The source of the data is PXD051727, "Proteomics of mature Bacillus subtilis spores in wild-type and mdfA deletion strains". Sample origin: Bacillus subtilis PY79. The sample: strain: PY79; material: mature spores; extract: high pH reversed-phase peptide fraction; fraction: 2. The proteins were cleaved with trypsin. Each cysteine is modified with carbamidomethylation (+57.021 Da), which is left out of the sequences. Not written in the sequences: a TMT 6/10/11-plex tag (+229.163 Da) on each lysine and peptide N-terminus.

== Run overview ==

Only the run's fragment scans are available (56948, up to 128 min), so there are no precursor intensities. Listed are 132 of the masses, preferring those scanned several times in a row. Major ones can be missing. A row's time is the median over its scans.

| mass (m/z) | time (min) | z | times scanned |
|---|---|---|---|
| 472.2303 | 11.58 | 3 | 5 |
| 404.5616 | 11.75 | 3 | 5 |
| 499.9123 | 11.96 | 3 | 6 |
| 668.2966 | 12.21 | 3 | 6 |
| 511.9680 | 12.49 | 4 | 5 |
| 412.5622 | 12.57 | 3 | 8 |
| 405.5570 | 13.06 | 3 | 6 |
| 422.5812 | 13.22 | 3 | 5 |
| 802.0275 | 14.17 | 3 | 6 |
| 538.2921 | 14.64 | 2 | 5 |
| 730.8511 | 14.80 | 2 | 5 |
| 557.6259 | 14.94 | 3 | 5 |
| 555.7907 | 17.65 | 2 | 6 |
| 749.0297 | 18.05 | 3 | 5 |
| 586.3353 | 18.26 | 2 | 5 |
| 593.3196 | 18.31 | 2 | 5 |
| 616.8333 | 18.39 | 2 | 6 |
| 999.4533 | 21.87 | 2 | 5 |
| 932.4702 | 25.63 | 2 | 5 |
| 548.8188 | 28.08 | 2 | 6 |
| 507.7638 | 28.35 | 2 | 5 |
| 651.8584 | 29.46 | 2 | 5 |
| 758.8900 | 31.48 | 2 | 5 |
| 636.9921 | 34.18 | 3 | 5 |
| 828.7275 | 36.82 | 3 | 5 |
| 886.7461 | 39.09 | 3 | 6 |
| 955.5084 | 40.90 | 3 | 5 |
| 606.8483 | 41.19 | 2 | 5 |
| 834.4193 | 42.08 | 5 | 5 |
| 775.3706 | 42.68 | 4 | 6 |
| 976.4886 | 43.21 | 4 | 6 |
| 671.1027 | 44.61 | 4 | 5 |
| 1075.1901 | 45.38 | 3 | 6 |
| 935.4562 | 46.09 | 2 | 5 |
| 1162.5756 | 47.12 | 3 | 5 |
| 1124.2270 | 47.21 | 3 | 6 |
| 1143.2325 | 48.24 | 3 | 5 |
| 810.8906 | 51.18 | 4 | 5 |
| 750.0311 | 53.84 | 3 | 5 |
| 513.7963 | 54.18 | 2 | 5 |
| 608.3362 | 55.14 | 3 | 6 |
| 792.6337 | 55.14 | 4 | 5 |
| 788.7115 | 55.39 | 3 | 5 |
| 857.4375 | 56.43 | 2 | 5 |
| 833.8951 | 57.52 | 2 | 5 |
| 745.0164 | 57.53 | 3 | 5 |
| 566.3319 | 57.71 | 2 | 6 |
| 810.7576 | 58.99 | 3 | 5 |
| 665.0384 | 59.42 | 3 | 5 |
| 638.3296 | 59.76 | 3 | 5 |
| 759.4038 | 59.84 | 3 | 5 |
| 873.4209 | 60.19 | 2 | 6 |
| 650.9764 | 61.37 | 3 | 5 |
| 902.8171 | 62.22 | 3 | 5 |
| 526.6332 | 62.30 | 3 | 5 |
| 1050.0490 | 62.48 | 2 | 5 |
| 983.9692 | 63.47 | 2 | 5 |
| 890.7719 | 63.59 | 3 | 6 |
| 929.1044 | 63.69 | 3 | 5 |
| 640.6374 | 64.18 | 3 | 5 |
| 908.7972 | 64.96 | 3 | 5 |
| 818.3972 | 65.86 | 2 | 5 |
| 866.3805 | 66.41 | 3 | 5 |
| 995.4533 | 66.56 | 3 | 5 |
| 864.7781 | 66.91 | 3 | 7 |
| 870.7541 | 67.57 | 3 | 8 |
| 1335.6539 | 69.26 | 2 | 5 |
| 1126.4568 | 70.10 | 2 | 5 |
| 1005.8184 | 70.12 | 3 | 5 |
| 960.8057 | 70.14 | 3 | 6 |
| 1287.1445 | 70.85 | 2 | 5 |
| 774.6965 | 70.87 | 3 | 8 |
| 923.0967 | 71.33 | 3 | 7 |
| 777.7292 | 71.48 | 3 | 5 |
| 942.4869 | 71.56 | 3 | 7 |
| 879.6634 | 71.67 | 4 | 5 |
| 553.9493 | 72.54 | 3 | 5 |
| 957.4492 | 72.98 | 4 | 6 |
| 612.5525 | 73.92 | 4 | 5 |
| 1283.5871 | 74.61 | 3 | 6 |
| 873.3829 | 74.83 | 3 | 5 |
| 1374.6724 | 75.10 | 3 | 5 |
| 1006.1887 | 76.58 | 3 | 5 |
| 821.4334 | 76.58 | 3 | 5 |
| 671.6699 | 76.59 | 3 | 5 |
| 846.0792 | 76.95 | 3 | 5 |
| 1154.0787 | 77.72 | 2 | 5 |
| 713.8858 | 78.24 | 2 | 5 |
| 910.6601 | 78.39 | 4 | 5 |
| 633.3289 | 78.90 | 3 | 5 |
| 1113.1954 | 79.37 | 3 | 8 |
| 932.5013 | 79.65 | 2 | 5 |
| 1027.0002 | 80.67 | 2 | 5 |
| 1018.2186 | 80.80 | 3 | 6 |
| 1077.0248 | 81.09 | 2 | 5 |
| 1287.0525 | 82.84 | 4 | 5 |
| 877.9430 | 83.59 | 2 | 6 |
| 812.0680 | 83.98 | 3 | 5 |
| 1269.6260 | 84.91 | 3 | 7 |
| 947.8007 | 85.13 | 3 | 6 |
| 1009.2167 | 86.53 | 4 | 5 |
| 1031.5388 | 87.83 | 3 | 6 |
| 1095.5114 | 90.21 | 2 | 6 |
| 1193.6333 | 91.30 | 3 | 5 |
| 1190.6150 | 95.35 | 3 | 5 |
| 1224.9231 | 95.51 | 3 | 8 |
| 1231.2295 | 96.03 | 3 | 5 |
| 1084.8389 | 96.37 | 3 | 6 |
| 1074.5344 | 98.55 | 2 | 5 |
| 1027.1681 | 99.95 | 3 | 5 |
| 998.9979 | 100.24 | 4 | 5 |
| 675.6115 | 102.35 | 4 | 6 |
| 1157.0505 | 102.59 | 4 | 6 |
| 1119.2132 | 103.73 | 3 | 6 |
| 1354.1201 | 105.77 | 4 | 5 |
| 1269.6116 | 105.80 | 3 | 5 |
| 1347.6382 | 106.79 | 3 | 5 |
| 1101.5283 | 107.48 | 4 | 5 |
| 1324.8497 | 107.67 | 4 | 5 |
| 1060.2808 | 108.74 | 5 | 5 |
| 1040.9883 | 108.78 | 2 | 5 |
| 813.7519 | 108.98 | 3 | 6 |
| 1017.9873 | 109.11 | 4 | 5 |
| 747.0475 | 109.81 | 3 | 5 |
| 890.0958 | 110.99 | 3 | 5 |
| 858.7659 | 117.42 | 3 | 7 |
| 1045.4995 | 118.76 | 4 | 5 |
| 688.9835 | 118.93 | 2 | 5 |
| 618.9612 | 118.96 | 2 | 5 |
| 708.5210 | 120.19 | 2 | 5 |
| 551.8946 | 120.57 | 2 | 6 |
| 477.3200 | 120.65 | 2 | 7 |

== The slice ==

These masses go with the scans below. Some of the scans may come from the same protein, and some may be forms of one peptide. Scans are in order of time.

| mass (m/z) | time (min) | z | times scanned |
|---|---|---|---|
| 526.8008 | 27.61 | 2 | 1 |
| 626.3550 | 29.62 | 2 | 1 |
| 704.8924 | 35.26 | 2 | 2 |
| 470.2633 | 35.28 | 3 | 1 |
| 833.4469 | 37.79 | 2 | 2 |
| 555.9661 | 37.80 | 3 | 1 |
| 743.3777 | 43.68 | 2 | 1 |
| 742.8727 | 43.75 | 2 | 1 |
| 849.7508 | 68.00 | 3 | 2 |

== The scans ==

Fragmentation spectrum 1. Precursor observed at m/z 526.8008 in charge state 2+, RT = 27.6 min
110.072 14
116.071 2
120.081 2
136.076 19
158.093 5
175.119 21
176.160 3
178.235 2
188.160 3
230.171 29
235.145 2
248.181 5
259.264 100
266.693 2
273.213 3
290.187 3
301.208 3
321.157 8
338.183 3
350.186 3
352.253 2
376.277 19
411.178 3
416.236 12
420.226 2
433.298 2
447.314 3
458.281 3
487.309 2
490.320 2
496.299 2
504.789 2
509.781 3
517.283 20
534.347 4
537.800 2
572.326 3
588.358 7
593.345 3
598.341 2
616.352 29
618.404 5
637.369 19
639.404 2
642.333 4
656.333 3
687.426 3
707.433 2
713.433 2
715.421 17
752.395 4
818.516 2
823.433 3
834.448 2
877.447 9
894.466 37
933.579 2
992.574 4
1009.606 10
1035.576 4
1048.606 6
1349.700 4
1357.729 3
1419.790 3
Ion assignments: {"136.076": "Imm-Y", "158.093": "y1-NH3", "175.119": "y1", "230.171": "whole tag", "273.213": "a1", "301.208": "b1", "321.157": "y2-NH3", "338.183": "y2", "416.236": "b2", "420.226": "y3-NH3", "517.283": "b3", "588.358": "a4", "598.341": "b4-H2O", "616.352": "b4", "637.369": "y5", "687.426": "a5", "715.421": "b5", "752.395": "y6"}
First choice: ADTVVYR 99%

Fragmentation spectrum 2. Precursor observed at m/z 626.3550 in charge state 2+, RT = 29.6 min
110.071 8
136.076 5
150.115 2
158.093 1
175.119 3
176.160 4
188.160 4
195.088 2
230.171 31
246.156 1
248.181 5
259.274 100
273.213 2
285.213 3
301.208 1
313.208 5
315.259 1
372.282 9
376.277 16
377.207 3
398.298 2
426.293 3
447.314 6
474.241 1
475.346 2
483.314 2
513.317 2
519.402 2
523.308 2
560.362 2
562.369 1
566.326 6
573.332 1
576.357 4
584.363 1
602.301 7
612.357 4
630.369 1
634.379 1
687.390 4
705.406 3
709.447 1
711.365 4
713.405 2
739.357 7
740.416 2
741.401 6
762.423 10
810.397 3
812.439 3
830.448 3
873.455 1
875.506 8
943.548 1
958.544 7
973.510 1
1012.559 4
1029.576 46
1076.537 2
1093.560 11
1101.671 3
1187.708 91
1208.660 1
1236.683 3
Ion assignments: {"230.171": "whole tag", "376.277": "y1", "377.207": "b1", "426.293": "b2-CH4SO", "447.314": "y2", "483.314": "b3-CH4SO", "576.357": "y3", "612.357": "b4-CH4SO", "687.390": "y4-H2O", "705.406": "y4", "741.401": "b5-CH4SO", "762.423": "y5", "812.439": "b6-CH4SO", "875.506": "y6"}
First choice: M[Oxidation]IGEEAK 90%

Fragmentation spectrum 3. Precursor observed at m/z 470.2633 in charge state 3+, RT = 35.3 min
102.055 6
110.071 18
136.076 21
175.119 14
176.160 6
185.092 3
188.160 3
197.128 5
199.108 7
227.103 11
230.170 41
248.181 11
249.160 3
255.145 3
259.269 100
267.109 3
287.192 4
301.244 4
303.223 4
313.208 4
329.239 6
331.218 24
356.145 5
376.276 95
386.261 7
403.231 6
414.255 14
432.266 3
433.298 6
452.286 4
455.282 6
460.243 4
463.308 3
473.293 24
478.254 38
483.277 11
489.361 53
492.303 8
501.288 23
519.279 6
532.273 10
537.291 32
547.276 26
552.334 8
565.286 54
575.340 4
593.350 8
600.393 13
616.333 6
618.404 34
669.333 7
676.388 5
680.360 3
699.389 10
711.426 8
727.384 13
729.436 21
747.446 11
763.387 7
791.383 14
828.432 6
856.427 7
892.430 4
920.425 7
Ion assignments: {"102.055": "Imm-E", "185.092": "SP internal", "199.108": "PE-CO internal", "227.103": "PE internal", "230.170": "whole tag", "303.223": "a1", "331.218": "b1", "356.145": "PEE internal", "376.276": "y1", "414.255": "b2-CH4SO", "460.243": "b2-H2O", "478.254": "b2", "489.361": "y2", "501.288": "b3-CH4SO", "537.291": "a3", "547.276": "b3-H2O", "565.286": "b3", "600.393": "y3-H2O", "618.404": "y3", "727.384": "b5-CH4SO", "729.436": "y4-H2O", "747.446": "y4", "763.387": "a5", "791.383": "b5", "856.427": "b6-CH4SO", "892.430": "a6", "920.425": "b6"}
First choice: TM[Oxidation]SPEELK 99%

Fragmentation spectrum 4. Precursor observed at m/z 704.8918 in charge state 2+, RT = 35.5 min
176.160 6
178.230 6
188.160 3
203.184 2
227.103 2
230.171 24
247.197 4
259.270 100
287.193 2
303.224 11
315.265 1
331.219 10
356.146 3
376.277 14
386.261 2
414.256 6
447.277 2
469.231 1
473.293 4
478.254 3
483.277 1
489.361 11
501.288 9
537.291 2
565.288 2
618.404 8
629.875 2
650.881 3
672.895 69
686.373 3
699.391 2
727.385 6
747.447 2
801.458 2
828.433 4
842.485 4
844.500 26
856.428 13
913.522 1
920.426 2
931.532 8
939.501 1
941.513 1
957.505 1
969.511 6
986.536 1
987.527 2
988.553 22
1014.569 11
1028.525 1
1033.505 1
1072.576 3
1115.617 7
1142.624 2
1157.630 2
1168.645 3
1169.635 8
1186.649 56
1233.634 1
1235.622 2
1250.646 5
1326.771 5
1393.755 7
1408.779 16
Same neutral mass as scan 3, at another charge and at about the same time. Shared peaks include that scan's b1, b2, b3, b6, y1, y2, y3 and y4.
Ion assignments: {"230.171": "whole tag", "303.224": "a1", "331.219": "b1", "376.277": "y1", "414.256": "b2-CH4SO", "478.254": "b2", "489.361": "y2", "501.288": "b3-CH4SO", "537.291": "a3", "565.288": "b3", "618.404": "y3", "672.895": "prec-CH4SO 2+", "727.385": "b5-CH4SO", "747.447": "y4", "844.500": "y5", "856.428": "b6-CH4SO", "913.522": "y6-H2O", "920.426": "b6", "931.532": "y6", "969.511": "b7-CH4SO", "1014.569": "y7-CH4SO", "1033.505": "b7", "1408.779": "prec"}
First choice: TM[Oxidation]SPEELK 99%

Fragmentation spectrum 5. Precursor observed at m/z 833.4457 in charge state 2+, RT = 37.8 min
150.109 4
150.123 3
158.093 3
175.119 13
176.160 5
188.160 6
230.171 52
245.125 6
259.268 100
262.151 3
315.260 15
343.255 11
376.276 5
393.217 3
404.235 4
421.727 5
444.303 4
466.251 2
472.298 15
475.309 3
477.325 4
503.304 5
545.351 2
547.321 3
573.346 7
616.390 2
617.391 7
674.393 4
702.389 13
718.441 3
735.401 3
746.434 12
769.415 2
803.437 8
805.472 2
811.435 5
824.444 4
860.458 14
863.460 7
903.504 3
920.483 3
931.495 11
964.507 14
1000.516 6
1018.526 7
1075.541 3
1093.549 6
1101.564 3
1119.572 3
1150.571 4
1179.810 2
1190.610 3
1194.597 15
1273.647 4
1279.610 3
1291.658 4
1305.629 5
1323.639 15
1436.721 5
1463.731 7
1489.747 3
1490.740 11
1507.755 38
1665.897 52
Ion assignments: {"158.093": "y1-NH3", "175.119": "y1", "230.171": "whole tag", "245.125": "y2-NH3", "262.151": "y2", "315.260": "a1", "343.255": "b1", "444.303": "a2", "472.298": "b2", "545.351": "a3", "547.321": "y5", "573.346": "b3", "674.393": "a4", "702.389": "b4", "735.401": "y7", "803.437": "b5", "824.444": "prec-H2O 2+", "860.458": "b6", "863.460": "y9", "903.504": "a7", "931.495": "b7", "964.507": "y10", "1000.516": "b8-H2O", "1018.526": "b8", "1075.541": "y11-H2O", "1093.549": "y11", "1101.564": "b9-H2O", "1119.572": "b9", "1190.610": "b10", "1194.597": "y12", "1273.647": "b11-H2O", "1291.658": "b11", "1305.629": "y13-H2O", "1323.639": "y13", "1665.897": "prec"}
First choice: IETETGASTATISR 99%

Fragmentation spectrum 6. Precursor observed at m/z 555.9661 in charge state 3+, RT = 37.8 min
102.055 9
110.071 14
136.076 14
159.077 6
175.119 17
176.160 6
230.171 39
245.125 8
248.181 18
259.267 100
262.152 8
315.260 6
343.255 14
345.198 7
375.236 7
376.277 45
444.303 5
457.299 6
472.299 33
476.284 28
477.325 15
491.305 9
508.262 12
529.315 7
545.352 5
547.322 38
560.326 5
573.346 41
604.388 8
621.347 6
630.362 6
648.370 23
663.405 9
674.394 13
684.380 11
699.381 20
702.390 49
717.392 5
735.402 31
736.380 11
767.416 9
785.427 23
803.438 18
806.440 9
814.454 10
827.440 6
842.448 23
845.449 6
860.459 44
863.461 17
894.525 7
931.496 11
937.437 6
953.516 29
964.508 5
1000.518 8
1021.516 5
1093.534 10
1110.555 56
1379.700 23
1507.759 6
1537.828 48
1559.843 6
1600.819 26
The same neutral mass as scan 5, at another charge and at about the same time. The peaks in common include scan 5's b6, b7, y1, y2, y5, y7, y9 and y10.
Ion assignments: {"102.055": "Imm-E", "159.077": "TG internal", "175.119": "y1", "230.171": "whole tag", "245.125": "y2-NH3", "262.152": "y2", "315.260": "a1", "343.255": "b1", "375.236": "y3", "444.303": "a2", "472.299": "b2", "476.284": "y4", "529.315": "y5-H2O", "545.352": "a3", "547.322": "y5", "573.346": "b3", "630.362": "y6-H2O", "648.370": "y6", "674.394": "a4", "684.380": "b4-H2O", "702.390": "b4", "717.392": "y7-H2O", "735.402": "y7", "785.427": "b5-H2O", "803.438": "b5", "806.440": "y8", "842.448": "b6-H2O", "845.449": "y9-H2O", "860.459": "b6", "863.461": "y9", "931.496": "b7", "964.508": "y10", "1000.518": "b8-H2O"}
First choice: IETETGASTATISR 99%

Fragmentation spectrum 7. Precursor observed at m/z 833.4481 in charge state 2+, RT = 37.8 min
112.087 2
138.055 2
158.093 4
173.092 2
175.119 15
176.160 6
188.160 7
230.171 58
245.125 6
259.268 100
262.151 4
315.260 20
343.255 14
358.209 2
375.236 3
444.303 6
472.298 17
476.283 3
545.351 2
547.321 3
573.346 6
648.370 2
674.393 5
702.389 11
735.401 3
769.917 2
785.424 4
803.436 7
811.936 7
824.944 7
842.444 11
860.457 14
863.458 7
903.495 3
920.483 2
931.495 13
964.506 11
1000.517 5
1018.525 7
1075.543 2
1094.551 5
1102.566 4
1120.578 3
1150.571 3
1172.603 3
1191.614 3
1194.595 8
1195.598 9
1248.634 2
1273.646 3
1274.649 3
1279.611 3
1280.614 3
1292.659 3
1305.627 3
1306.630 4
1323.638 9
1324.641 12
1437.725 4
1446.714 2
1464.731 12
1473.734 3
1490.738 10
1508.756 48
The same precursor as scan 5 and at about the same time. Shared peaks include that scan's y1, y2, y5, y7, y9, y10, y12 and y13.
Ion assignments: {"112.087": "Imm-R-NH3", "158.093": "y1-NH3", "173.092": "TA internal", "175.119": "y1", "230.171": "whole tag", "245.125": "y2-NH3", "262.151": "y2", "315.260": "a1", "343.255": "b1", "358.209": "y3-NH3", "375.236": "y3", "444.303": "a2", "472.298": "b2", "476.283": "y4", "545.351": "a3", "547.321": "y5", "573.346": "b3", "648.370": "y6", "674.393": "a4", "702.389": "b4", "735.401": "y7", "785.424": "b5-H2O", "803.436": "b5", "842.444": "b6-H2O", "860.457": "b6", "863.458": "y9", "903.495": "a7", "931.495": "b7", "964.506": "y10", "1000.517": "b8-H2O", "1018.525": "b8", "1075.543": "y11-H2O", "1172.603": "b10-H2O", "1194.595": "y12", "1195.598": "y12 isotope", "1273.646": "b11-H2O", "1274.649": "b11-H2O isotope", "1305.627": "y13-H2O", "1306.630": "y13-H2O isotope", "1323.638": "y13", "1324.641": "y13 isotope"}
First choice: IETETGASTATISR 99%

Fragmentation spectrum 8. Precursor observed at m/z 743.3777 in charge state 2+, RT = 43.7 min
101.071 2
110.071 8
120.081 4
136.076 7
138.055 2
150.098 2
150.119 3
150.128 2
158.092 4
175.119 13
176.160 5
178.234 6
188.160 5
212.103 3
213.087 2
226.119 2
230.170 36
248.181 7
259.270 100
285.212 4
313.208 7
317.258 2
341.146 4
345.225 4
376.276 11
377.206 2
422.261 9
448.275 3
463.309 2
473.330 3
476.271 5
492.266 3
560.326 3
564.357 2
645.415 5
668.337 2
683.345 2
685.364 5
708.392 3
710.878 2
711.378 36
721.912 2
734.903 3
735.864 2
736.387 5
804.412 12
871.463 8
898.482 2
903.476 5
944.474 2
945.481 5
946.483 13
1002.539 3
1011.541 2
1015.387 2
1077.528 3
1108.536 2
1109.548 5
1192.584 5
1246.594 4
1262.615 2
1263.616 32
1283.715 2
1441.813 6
Ion assignments: {"136.076": "Imm-Y", "158.092": "y1-NH3", "175.119": "y1", "230.170": "whole tag", "345.225": "y3", "377.206": "b1", "476.271": "b2-CH4SO", "668.337": "y6-NH3", "685.364": "y6", "710.878": "prec-CH4SO 2+", "711.378": "prec-CH4SO 2+ isotope", "736.387": "b4-CH4SO", "945.481": "y8", "946.483": "y8 isotope", "1108.536": "y9", "1109.548": "y9 isotope"}
First choice: M[Oxidation]YPYPNEIGR with an M+1 precursor 75%

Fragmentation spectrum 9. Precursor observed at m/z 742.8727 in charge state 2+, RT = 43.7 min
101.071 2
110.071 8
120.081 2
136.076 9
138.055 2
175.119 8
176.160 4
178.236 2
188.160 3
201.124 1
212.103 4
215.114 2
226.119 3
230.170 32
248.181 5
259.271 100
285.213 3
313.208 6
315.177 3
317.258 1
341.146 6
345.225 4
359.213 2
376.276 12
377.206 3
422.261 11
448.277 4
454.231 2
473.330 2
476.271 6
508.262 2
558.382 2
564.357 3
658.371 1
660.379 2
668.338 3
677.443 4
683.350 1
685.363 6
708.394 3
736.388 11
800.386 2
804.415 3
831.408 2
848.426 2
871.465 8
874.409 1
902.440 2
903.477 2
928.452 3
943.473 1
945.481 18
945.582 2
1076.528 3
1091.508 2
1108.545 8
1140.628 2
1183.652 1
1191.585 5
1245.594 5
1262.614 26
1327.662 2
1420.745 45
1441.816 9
Ion assignments: {"136.076": "Imm-Y", "175.119": "y1", "215.114": "y2-NH3", "230.170": "whole tag", "345.225": "y3", "377.206": "b1", "476.271": "b2-CH4SO", "668.338": "y6-NH3", "685.363": "y6", "736.388": "b4-CH4SO", "800.386": "b4", "831.408": "y7-NH3", "848.426": "y7", "928.452": "y8-NH3", "945.481": "y8", "1076.528": "b7-CH4SO", "1091.508": "y9-NH3", "1108.545": "y9"}
First choice: M[Oxidation]YPYPNEIGR 99%

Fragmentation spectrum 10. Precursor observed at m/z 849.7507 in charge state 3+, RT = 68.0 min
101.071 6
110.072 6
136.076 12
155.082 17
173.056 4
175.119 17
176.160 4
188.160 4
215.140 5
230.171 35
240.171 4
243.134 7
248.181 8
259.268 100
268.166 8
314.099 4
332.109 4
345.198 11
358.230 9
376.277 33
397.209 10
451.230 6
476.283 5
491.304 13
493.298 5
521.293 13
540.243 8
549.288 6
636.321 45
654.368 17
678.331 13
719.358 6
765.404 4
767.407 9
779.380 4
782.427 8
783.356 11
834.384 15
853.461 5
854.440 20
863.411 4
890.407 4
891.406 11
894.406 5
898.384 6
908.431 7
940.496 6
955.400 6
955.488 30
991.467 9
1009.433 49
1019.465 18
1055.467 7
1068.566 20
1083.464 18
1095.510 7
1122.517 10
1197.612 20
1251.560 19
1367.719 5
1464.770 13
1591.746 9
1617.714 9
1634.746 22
Ion assignments: {"101.071": "Imm-Q", "136.076": "Imm-Y", "175.119": "y1", "230.171": "whole tag", "268.166": "PGL internal", "358.230": "b2", "397.209": "PGLE internal", "476.283": "y4", "493.298": "a3", "521.293": "b3", "636.321": "b4", "719.358": "b5-CH4SO", "767.407": "y6", "783.356": "b5", "834.384": "b6-CH4SO", "854.440": "y7", "891.406": "b7-CH4SO", "898.384": "b6", "955.400": "b7", "955.488": "y8", "1019.465": "b8-CH4SO", "1055.467": "a8", "1068.566": "y9", "1083.464": "b8", "1095.510": "y19 2+", "1122.517": "y20-NH3 2+", "1197.612": "y10", "1367.719": "y12", "1464.770": "y13"}
First choice: GAYDM[Oxidation]N[Deamidated]GQPGLELTSYQSLTR 99%

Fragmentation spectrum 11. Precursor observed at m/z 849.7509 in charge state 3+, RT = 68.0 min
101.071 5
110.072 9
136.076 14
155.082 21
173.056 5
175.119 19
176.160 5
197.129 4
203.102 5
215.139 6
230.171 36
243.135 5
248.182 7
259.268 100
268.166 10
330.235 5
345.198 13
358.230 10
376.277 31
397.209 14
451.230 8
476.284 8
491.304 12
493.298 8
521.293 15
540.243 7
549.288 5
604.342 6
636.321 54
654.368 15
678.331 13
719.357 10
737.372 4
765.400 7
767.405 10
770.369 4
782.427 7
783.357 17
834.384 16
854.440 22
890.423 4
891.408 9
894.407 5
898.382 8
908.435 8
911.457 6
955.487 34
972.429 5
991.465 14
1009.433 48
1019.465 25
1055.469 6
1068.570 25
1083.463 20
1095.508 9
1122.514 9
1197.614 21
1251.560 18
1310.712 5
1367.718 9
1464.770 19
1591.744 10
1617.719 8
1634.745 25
Same precursor as scan 10 and at about the same time. Shared peaks include scan 10's y6, y7, y8, y9, y10, y12, y13 and y19 2+.
Ion assignments: {"101.071": "Imm-Q", "136.076": "Imm-Y", "175.119": "y1", "230.171": "whole tag", "268.166": "PGL internal", "330.235": "a2", "358.230": "b2", "397.209": "PGLE internal", "476.284": "y4", "493.298": "a3", "521.293": "b3", "604.342": "y5", "636.321": "b4", "719.357": "b5-CH4SO", "767.405": "y6", "783.357": "b5", "834.384": "b6-CH4SO", "854.440": "y7", "891.408": "b7-CH4SO", "898.382": "b6", "955.487": "y8", "1019.465": "b8-CH4SO", "1055.469": "a8", "1068.570": "y9", "1083.463": "b8", "1095.508": "y19 2+", "1122.514": "y20-NH3 2+", "1197.614": "y10", "1367.718": "y12", "1464.770": "y13"}
First choice: GAYDM[Oxidation]N[Deamidated]GQPGLELTSYQSLTR 98%

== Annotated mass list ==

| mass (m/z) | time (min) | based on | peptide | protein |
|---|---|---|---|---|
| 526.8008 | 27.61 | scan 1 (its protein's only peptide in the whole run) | ADTVVYR | bioF (rests on one peptide) |
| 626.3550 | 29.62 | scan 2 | M[Oxidation]IGEEAK | trpB |
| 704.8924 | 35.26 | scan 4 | TM[Oxidation]SPEELK | tgt |
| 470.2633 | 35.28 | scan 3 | TM[Oxidation]SPEELK | tgt |
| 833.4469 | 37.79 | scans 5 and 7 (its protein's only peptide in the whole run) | IETETGASTATISR | yerC (rests on one peptide) |
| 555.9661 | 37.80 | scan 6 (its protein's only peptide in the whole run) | IETETGASTATISR | yerC (rests on one peptide) |
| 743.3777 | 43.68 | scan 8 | M[Oxidation]YPYPNEIGR with an M+1 precursor (uncertain) | trpB, if the peptide is right |
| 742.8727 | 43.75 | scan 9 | M[Oxidation]YPYPNEIGR | trpB |
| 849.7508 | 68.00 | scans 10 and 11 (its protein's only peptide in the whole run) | GAYDM[Oxidation]N[Deamidated]GQPGLELTSYQSLTR | tsaD (rests on one peptide) |

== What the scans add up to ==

- Scans 2 and 9: 2 peptides of Tryptophan synthase beta chain (trpB, P07600). These scans cover residues 1-10 and 210-216 of its 400 residues. Scan 8 may belong here too.